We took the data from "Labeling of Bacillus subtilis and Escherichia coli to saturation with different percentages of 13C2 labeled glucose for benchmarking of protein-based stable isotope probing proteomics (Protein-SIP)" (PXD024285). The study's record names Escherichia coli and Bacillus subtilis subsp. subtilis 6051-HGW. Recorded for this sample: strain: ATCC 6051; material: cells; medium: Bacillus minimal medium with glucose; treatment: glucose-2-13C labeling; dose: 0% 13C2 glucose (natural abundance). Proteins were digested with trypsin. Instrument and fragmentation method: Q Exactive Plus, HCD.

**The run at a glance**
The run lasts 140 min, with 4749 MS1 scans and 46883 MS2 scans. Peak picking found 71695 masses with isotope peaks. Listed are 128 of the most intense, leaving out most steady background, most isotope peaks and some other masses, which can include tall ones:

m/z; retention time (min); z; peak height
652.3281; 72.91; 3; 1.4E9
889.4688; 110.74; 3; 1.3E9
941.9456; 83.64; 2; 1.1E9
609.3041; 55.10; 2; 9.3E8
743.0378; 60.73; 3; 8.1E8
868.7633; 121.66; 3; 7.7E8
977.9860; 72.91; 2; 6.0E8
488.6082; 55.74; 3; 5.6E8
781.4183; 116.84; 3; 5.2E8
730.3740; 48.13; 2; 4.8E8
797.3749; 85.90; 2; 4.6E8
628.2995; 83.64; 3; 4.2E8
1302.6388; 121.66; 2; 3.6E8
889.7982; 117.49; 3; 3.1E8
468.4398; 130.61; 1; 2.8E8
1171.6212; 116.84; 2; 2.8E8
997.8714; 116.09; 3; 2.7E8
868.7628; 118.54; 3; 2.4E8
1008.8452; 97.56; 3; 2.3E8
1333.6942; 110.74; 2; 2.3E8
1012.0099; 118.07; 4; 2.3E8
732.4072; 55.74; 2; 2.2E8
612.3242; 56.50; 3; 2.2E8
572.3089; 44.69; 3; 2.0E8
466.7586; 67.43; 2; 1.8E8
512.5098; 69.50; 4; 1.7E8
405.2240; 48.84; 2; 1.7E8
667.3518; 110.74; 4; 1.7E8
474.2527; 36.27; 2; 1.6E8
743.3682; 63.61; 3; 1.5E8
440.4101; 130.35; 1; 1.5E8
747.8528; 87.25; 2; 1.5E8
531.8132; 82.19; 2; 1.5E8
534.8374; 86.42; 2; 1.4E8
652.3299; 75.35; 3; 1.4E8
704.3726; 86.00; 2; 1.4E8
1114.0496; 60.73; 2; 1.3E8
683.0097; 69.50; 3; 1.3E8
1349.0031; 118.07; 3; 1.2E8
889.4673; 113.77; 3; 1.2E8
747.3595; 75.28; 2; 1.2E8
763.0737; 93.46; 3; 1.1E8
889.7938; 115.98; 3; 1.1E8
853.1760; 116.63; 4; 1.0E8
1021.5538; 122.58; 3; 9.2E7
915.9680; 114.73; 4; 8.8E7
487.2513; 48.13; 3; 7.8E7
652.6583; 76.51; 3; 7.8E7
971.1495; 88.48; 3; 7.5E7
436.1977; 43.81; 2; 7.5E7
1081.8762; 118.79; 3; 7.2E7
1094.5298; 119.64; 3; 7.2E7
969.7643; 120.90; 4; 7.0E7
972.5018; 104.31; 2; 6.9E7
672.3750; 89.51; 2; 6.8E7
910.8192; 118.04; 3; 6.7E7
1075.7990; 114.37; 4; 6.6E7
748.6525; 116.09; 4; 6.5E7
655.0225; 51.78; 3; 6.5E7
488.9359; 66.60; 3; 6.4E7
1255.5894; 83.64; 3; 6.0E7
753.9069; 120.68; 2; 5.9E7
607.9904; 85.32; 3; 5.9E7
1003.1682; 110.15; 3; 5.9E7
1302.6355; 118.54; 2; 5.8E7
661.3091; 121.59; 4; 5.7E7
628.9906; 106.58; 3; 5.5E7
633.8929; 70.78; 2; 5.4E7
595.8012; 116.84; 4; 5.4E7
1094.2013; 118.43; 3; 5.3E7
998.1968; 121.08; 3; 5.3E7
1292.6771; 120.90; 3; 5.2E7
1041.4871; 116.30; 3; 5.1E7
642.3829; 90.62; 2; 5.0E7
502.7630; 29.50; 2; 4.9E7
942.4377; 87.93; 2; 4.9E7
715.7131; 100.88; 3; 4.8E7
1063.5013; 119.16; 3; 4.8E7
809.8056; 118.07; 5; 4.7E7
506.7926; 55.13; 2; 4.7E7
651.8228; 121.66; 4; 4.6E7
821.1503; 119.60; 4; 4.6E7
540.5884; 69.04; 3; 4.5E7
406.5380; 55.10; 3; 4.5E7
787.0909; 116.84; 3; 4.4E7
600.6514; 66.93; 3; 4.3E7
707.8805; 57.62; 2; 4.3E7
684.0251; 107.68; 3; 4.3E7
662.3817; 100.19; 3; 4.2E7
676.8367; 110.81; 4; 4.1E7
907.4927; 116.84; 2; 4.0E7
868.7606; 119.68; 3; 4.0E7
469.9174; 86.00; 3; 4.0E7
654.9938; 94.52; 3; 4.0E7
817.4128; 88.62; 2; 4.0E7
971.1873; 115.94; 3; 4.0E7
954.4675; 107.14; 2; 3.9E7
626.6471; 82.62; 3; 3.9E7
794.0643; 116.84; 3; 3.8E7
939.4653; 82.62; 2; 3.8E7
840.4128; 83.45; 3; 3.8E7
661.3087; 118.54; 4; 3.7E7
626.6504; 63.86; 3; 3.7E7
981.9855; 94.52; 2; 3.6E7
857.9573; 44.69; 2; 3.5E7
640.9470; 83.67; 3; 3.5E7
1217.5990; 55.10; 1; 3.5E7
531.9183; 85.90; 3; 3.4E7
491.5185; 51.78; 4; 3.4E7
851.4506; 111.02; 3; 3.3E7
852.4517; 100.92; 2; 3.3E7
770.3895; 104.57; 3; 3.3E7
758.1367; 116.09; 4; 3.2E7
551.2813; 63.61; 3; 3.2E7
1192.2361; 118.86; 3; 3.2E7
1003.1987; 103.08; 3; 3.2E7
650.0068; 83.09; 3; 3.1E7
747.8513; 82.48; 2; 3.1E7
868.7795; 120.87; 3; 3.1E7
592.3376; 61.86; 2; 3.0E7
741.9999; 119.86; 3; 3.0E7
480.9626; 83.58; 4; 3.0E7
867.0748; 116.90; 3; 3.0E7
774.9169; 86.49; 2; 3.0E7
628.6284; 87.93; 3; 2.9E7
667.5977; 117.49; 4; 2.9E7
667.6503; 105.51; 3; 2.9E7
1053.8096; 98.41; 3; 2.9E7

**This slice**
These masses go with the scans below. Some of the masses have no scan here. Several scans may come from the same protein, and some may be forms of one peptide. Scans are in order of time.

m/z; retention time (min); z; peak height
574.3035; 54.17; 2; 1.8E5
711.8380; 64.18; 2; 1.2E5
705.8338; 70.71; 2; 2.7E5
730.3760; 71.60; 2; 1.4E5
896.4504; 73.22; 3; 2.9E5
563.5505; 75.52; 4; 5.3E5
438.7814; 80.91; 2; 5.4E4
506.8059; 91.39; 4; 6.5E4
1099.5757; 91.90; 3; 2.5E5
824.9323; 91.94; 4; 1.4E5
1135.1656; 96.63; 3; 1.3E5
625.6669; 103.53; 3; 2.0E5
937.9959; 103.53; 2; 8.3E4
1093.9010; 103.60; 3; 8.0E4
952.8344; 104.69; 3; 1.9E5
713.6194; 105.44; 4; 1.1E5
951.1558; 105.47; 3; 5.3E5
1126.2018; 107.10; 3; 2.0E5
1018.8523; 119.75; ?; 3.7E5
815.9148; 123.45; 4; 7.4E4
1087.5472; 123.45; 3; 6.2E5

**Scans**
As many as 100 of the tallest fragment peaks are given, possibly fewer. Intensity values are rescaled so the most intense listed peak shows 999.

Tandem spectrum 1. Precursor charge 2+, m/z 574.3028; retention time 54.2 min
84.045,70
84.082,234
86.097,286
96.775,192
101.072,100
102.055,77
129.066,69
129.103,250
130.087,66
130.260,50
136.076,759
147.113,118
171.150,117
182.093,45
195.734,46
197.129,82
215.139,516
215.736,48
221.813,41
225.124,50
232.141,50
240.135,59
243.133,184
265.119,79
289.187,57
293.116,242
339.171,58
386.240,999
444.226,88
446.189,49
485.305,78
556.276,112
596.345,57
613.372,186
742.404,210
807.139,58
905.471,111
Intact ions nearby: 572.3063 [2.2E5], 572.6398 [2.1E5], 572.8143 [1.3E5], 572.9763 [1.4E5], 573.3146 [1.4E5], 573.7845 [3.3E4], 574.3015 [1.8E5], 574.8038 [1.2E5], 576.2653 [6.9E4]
Likeliest peptide: ELYEQVPAAK [0.99]
Fragment matches: 84.045 = immonium E-H2O, 84.082 = immonium K-NH3, 86.097 = immonium L/I, 101.072 = immonium Q, 102.055 = a1, 129.103 = y1-H2O, 130.087 = y1-NH3, 136.076 = immonium Y, 147.113 = y1, 197.129 = int(VP), 215.139 = a2, 225.124 = b2-H2O, 240.135 = int(PAA), 243.133 = b2, 289.187 = y3, 386.240 = y4, 485.305 = y5, 596.345 = y6-NH3, 613.372 = y6, 742.404 = y7, 905.471 = y8

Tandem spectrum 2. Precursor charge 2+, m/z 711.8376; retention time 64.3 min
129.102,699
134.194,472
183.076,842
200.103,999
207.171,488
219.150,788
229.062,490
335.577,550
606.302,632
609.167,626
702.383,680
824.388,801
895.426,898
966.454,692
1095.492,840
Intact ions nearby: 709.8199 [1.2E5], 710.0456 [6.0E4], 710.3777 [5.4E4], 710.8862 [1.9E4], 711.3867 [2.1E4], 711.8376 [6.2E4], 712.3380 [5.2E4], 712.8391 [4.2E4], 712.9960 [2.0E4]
Likeliest peptide: AQQEAAAFLEGC[Carbamidomethyl]K [0.99]
Fragment matches: 129.102 = y1-H2O, 183.076 = b2-NH3, 200.103 = b2, 606.302 = y5, 824.388 = y7, 895.426 = y8, 966.454 = y9, 1095.492 = y10

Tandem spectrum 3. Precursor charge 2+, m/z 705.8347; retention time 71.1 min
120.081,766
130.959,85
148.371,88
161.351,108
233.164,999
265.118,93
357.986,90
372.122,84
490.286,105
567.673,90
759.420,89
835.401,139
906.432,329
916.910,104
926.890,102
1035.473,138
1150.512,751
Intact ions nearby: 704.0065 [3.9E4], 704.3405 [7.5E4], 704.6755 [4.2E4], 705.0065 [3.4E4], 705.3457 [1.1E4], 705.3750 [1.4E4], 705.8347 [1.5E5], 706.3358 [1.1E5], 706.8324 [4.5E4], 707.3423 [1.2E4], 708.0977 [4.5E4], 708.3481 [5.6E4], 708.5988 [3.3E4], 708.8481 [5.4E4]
Likeliest peptide: LFDEADETLETK [0.90]
Fragment matches: 120.081 = immonium F, 233.164 = a2, 490.286 = y4, 835.401 = y7, 906.432 = y8, 1035.473 = y9, 1150.512 = y10

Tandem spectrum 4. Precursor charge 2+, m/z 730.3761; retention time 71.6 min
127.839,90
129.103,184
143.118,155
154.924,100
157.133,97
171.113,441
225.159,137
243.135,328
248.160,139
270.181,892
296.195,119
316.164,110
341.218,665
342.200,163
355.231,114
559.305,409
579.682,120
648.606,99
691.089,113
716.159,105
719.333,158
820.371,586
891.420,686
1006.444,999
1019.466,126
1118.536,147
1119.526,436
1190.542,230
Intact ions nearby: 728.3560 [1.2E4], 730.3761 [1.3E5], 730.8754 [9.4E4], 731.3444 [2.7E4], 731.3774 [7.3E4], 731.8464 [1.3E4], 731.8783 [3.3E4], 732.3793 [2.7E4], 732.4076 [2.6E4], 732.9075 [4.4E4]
Likeliest peptide: GLVAIDATC[Carbamidomethyl]PDVTK [0.99]
Fragment matches: 129.103 = y1-H2O, 143.118 = a2, 171.113 = b2, 248.160 = y2, 270.181 = b3, 341.218 = b4, 559.305 = y5, 719.333 = y6, 820.371 = y7, 891.420 = y8, 1006.444 = y9, 1119.526 = y10

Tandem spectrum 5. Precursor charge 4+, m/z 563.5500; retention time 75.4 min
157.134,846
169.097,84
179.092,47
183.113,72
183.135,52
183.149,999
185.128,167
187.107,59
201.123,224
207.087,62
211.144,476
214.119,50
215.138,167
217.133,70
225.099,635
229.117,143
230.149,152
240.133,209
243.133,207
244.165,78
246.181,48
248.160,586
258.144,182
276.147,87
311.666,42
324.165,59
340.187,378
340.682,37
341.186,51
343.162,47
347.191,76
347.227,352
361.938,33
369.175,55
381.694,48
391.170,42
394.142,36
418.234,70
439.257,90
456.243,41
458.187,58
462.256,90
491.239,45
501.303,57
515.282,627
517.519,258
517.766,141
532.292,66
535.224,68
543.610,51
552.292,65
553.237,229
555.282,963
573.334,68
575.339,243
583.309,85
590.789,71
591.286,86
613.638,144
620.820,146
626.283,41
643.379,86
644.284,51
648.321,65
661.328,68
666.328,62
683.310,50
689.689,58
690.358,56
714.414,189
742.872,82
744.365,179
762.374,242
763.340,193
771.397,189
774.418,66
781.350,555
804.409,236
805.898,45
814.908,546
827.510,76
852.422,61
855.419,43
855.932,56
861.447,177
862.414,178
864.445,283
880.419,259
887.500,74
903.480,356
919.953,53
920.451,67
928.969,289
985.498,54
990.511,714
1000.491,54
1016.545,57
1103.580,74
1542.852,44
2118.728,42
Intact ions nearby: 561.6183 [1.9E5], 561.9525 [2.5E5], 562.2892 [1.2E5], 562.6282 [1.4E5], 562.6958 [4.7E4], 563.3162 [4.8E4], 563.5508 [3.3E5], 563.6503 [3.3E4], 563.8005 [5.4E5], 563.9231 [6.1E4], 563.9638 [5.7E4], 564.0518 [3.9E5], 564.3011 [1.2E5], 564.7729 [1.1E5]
Likeliest peptide: AIPLEVSGPFHSELMKPAAEK [0.99]
Fragment matches: 157.134 = a2, 185.128 = b2, 240.133 = int(PAA), 258.144 = y5++, 340.187 = int(PLE), 347.191 = y3, 369.175 = int(PAAE), 418.234 = y4, 439.257 = int(PLEV), 515.282 = y5, 517.519 = y19++++, 517.766 = y19++++ 13C, 543.610 = y15+++, 552.292 = y10++, 583.309 = int(PLEVSG), 620.820 = y11++, 643.379 = y6, 689.689 = y19+++, 742.872 = y13++, 771.397 = y14++, 774.418 = y7, 805.898 = y15-H2O++, 814.908 = y15++, 855.932 = y16-NH3++, 864.445 = y16++, 887.500 = y8, 919.953 = y17-H2O++, 920.451 = y17-NH3++, 928.969 = y17++, 985.498 = y18++, 1016.545 = y9, 1103.580 = y10

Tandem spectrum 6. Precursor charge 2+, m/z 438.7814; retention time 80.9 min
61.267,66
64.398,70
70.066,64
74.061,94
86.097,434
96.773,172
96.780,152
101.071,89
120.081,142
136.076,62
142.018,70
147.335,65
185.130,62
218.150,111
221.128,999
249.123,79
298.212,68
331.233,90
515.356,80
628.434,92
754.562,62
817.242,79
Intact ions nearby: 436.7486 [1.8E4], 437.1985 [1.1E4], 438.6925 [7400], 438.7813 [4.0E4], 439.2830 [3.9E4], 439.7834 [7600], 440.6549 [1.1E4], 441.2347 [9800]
Likeliest peptide: TFLAIIAK [0.99]
Fragment matches: 74.061 = a1, 86.097 = immonium L/I, 120.081 = immonium F, 185.130 = int(LA), 218.150 = y2, 221.128 = a2, 249.123 = b2, 298.212 = int(LAI), 331.233 = y3, 515.356 = y5, 628.434 = y6

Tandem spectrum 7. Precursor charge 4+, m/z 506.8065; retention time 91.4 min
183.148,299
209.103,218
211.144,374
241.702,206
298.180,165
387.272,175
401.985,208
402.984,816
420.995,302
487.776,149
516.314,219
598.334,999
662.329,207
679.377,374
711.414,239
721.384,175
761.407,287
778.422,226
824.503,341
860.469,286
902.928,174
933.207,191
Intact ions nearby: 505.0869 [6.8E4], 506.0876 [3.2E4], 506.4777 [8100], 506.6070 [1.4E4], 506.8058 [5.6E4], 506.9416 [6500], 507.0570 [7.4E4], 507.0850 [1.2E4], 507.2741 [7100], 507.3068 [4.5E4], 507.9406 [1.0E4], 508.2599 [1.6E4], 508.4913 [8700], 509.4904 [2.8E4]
Likeliest peptide: QGATHIAVVPLLLLTAAHAK [0.90]
Fragment matches: 183.148 = int(PL-CO), 209.103 = int(AH), 211.144 = int(PL), 487.776 = b10++, 598.334 = y6, 662.329 = b7-NH3, 711.414 = y7, 761.407 = b8-NH3, 778.422 = b8, 824.503 = y8, 860.469 = b9-NH3

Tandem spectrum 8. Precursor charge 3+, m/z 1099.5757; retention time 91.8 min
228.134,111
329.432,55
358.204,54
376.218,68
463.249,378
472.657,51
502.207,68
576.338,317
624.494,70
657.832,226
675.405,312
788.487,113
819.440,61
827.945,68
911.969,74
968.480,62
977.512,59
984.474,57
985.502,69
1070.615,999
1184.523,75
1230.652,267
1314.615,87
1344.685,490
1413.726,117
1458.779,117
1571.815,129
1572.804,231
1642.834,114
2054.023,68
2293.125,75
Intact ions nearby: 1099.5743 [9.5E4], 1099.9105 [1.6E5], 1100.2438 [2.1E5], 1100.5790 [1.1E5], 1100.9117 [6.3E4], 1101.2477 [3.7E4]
Likeliest peptide: QVTDKVTEEGNLVQLANLNC[Carbamidomethyl]PGQIVISGTAK [0.90]
Fragment matches: 228.134 = b2, 358.204 = y4-H2O, 376.218 = y4, 463.249 = y5, 502.207 = int(NLNC[Carbamidomethyl]), 576.338 = y6, 657.832 = b12++, 675.405 = y7, 788.487 = y8, 827.945 = b15++, 911.969 = b17-NH3++, 1070.615 = y11, 1184.523 = b11-NH3, 1230.652 = y12, 1344.685 = y13, 1413.726 = b13, 1571.815 = y15, 1642.834 = y16

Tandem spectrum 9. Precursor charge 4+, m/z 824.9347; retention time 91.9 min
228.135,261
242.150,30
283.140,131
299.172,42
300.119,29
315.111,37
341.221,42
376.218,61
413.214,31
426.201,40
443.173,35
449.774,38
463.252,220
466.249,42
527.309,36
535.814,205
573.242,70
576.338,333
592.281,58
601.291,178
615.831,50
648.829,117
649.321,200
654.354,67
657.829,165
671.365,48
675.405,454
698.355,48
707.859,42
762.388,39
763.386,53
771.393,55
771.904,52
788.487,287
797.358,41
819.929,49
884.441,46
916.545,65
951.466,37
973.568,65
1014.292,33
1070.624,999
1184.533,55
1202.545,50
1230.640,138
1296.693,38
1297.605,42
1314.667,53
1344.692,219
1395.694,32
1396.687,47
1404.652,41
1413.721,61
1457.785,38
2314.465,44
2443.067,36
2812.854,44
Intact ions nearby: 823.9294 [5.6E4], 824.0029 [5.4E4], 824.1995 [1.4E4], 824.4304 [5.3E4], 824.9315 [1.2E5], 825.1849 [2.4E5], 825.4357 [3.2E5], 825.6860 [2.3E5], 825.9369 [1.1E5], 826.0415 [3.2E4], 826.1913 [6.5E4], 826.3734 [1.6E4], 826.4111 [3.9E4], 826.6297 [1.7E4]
The same neutral mass as scan 8, in a different charge state and at about the same time. The peaks in common include scan 8's y4, y5, y6, y7, y8, y11, y12 and y13.
Likeliest peptide: QVTDKVTEEGNLVQLANLNC[Carbamidomethyl]PGQIVISGTAK [0.99]
Fragment matches: 228.135 = b2, 242.150 = int(QL), 283.140 = int(PGQ), 299.172 = int(LAN), 315.111 = int(C[Carbamidomethyl]PG), 341.221 = int(LVQ), 376.218 = y4, 413.214 = int(ANLN), 426.201 = b4-H2O, 443.173 = int(C[Carbamidomethyl]PGQ), 449.774 = y9-H2O++, 463.252 = y5, 527.309 = y11-NH3++, 535.814 = y11++, 576.338 = y6, 592.281 = b11-H2O++, 601.291 = b11++, 615.831 = y12++, 648.829 = b12-H2O++, 649.321 = b12-NH3++, 654.354 = b6-NH3, 657.829 = b12++, 671.365 = b6, 675.405 = y7, 698.355 = b13-H2O++, 762.388 = b14-H2O++, 771.393 = b14++, 788.487 = y8, 884.441 = b8-NH3, 916.545 = y9, 973.568 = y10, 1070.624 = y11, 1184.533 = b11-NH3, 1230.640 = y12, 1314.667 = b12, 1344.692 = y13, 1395.694 = b13-H2O, 1396.687 = b13-NH3, 1413.721 = b13, 1457.785 = y14

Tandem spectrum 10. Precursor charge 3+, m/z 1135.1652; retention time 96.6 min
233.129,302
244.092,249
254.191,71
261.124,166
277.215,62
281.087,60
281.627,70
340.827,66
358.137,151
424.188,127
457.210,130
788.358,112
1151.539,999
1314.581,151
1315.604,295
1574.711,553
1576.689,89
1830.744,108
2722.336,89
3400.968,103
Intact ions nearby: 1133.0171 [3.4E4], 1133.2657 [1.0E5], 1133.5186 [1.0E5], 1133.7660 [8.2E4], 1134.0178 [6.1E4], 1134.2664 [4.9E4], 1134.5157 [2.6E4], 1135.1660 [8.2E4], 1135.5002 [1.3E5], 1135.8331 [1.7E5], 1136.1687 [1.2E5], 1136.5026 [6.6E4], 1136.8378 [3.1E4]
Likeliest peptide: NENVSNPMQHYDLSEAPYYPDDLQSYWK [0.60]; alternatively something else [0.40]
Fragment matches: 233.129 = int(PY-CO), 244.092 = b2, 261.124 = int(PY), 358.137 = b3, 424.188 = int(PYY), 457.210 = b4, 1151.539 = y9, 1314.581 = y10, 1574.711 = y12

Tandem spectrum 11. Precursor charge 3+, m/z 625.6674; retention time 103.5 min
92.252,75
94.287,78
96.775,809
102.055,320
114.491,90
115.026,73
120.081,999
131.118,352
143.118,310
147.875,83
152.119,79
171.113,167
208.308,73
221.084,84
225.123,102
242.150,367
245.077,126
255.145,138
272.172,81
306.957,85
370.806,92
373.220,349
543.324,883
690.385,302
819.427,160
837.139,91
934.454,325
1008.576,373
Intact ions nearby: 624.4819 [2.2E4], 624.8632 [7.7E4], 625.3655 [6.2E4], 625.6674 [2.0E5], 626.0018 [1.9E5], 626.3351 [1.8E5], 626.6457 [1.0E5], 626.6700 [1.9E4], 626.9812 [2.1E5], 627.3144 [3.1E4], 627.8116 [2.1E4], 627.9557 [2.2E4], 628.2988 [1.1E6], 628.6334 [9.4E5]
Likeliest peptide: GLVTTQELVDEFGITPR [0.90]
Fragment matches: 102.055 = immonium E, 120.081 = immonium F, 143.118 = a2, 171.113 = b2, 245.077 = int(DE), 255.145 = y2-NH3, 272.172 = y2, 373.220 = y3, 543.324 = y5, 690.385 = y6, 819.427 = y7, 934.454 = y8

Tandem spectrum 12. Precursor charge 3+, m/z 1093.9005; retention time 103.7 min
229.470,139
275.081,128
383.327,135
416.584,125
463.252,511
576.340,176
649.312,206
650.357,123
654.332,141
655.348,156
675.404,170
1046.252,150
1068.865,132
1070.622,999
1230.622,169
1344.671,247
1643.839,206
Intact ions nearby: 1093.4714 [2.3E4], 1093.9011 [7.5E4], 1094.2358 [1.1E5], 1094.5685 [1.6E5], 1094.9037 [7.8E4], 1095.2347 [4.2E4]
Against scan 8, this peptide measures about 17.03 Da lighter. Shared peaks include that scan's y5, y6, y7, y11 and y13. Moved by the same mass, divided by the ion's charge: scan 8's b12++ to 649.312.
Likeliest peptide: [Gln->pyro-Glu]-QVTDKVTEEGNLVQLANLNC[Carbamidomethyl]PGQIVISGTAK [0.60]; alternatively something else [0.40]
Fragment matches: 275.081 = int(NC[Carbamidomethyl]), 463.252 = y5, 576.340 = y6, 649.312 = b12++, 675.404 = y7, 1070.622 = y11, 1344.671 = y13

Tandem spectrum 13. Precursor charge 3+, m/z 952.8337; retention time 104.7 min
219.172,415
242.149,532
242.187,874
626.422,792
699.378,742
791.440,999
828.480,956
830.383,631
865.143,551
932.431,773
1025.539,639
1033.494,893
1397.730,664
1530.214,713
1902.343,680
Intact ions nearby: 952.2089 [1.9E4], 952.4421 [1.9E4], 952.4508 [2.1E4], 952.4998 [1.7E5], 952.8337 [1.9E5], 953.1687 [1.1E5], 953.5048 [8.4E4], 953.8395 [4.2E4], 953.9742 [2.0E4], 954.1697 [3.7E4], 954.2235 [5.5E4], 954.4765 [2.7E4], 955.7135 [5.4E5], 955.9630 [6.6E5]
Likeliest peptide: LKTIAVSDPETIELAIQTLKEENDNA isolated at M+1 [0.90]
Fragment matches: 242.149 = int(IQ), 242.187 = b2, 626.422 = b6, 699.378 = b13++, 791.440 = b15++, 828.480 = b8, 932.431 = y8

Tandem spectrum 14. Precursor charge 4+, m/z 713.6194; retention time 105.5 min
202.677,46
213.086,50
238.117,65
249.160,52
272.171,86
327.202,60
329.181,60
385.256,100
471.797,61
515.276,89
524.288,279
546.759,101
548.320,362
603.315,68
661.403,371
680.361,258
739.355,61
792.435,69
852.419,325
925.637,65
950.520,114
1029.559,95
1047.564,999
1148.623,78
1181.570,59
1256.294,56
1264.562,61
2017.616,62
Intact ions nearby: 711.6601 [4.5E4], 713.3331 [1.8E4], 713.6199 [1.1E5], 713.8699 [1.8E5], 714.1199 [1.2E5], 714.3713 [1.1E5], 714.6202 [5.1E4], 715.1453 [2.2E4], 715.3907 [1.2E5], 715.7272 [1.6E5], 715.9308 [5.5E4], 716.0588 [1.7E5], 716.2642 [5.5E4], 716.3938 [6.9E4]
Likeliest peptide: GDPPKEDLPDAEIVNLTPGTMLYLPR [0.90]
Fragment matches: 213.086 = int(DP), 272.171 = y2, 327.202 = int(IVN), 329.181 = int(NLT), 385.256 = y3, 515.276 = y9-H2O++, 524.288 = y9++, 548.320 = y4, 661.403 = y5, 680.361 = int(PPKEDL), 792.435 = y6, 852.419 = b8, 950.520 = y8, 1029.559 = y9-H2O, 1047.564 = y9, 1148.623 = y10, 1264.562 = b12

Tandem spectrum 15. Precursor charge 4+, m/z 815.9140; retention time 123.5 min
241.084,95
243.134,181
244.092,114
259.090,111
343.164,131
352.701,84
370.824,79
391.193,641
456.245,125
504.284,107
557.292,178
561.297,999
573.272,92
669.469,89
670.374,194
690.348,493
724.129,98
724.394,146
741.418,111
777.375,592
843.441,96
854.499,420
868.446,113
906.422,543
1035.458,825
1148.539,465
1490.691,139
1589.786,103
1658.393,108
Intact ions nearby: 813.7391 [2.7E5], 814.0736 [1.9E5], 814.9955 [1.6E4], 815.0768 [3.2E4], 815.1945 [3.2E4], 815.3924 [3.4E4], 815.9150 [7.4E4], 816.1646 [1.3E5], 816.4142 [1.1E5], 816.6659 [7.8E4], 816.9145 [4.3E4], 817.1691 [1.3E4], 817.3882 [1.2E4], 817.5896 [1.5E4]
Likeliest peptide: TLENVLAIYNNPVMVVGDAVIEESEGITDR [0.90]
Fragment matches: 241.084 = int(EE-H2O), 243.134 = int(LE), 244.092 = int(EN), 259.090 = int(EE), 343.164 = int(ENV), 391.193 = y3, 456.245 = int(LENV), 504.284 = y4, 557.292 = b5, 561.297 = y5, 670.374 = b6, 690.348 = y6, 724.394 = b7-NH3, 741.418 = b7, 777.375 = y7, 854.499 = b8, 906.422 = y8, 1035.458 = y9, 1148.539 = y10, 1490.691 = y14, 1589.786 = y15

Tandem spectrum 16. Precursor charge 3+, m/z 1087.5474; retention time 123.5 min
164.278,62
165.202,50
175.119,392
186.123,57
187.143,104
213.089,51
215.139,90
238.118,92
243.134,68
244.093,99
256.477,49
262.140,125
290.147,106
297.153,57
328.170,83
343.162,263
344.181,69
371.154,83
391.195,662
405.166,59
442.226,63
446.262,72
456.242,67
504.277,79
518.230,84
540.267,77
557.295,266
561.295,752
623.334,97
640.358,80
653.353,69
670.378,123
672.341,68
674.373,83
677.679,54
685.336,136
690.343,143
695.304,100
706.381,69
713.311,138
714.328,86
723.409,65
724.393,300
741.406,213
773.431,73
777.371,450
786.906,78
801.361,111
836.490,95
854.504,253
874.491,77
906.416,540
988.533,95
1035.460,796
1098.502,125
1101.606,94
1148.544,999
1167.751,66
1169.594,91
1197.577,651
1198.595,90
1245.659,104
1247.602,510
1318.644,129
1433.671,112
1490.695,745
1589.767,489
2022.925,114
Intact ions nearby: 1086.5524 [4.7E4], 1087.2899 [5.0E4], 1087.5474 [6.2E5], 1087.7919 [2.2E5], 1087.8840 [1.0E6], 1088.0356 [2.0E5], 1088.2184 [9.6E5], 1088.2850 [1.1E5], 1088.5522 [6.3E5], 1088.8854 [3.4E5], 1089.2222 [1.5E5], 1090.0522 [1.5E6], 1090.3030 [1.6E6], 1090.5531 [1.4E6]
Same neutral mass as scan 15, at another charge and at about the same time. Shared peaks include scan 15's y5, y6, y7, y8, y9, y10, y14 and y15.
Likeliest peptide: TLENVLAIYNNPVMVVGDAVIEESEGITDR [0.99]
Fragment matches: 175.119 = y1, 187.143 = a2, 215.139 = b2, 243.134 = int(LE), 244.093 = int(EN), 290.147 = y2, 328.170 = int(PVM), 343.162 = int(ENV), 344.181 = b3, 391.195 = y3, 456.242 = int(LENV), 504.277 = y4, 518.230 = y9++, 540.267 = b5-NH3, 557.295 = b5, 561.295 = y5, 653.353 = b6-NH3, 670.378 = b6, 672.341 = y6-H2O, 690.343 = y6, 723.409 = b7-H2O, 724.393 = b7-NH3, 741.406 = b7, 777.371 = y7, 836.490 = b8-H2O, 854.504 = b8, 906.416 = y8, 1035.460 = y9, 1148.544 = y10, 1245.659 = b11, 1247.602 = y11, 1318.644 = y12, 1433.671 = y13, 1490.695 = y14, 1589.767 = y15

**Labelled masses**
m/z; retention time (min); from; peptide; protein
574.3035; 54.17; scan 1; ELYEQVPAAK; fabD
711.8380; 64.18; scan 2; AQQEAAAFLEGC[Carbamidomethyl]K; sirB
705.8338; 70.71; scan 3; LFDEADETLETK; fabD
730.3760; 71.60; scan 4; GLVAIDATC[Carbamidomethyl]PDVTK; ispH
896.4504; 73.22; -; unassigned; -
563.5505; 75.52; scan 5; AIPLEVSGPFHSELMKPAAEK; fabD
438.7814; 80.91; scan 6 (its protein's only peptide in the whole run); TFLAIIAK; ywhA (rests on one peptide)
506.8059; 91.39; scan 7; QGATHIAVVPLLLLTAAHAK; sirB
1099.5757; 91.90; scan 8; QVTDKVTEEGNLVQLANLNC[Carbamidomethyl]PGQIVISGTAK; fabD
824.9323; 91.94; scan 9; QVTDKVTEEGNLVQLANLNC[Carbamidomethyl]PGQIVISGTAK; fabD
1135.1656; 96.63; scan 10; NENVSNPMQHYDLSEAPYYPDDLQSYWK (uncertain); yxbC, if the peptide is right
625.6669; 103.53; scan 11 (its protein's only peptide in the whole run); GLVTTQELVDEFGITPR; ytzE (rests on one peptide)
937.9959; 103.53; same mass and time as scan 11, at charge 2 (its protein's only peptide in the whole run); GLVTTQELVDEFGITPR; ytzE (rests on one peptide)
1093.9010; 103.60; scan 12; [Gln->pyro-Glu]-QVTDKVTEEGNLVQLANLNC[Carbamidomethyl]PGQIVISGTAK (uncertain); fabD, if the peptide is right
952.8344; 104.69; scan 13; LKTIAVSDPETIELAIQTLKEENDNA isolated at M+1; fabD
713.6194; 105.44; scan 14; GDPPKEDLPDAEIVNLTPGTMLYLPR; yxbC
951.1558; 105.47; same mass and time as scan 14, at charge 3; GDPPKEDLPDAEIVNLTPGTMLYLPR; yxbC
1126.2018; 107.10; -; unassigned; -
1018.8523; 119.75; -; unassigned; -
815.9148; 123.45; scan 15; TLENVLAIYNNPVMVVGDAVIEESEGITDR; yxbC
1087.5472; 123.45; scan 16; TLENVLAIYNNPVMVVGDAVIEESEGITDR; yxbC

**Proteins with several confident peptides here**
- Scans 1, 3, 5, 8, 9 and 13: 5 peptides of Malonyl CoA-acyl carrier protein transacylase (fabD, P71019). These scans cover residues 21-30, 32-43, 144-174, 191-211 and 292-317 of its 317 residues. Scan 12 may belong here too.
- Scans 2 and 7: 2 peptides of Sirohydrochlorin ferrochelatase (sirB, O34632). These scans cover residues 17-29 and 59-78 of its 261 residues.
- Scans 14, 15 and 16: 2 peptides of Uncharacterized protein YxbC (yxbC, P46327). These scans cover residues 51-80 and 195-220 of its 330 residues. Scan 10 may belong here too.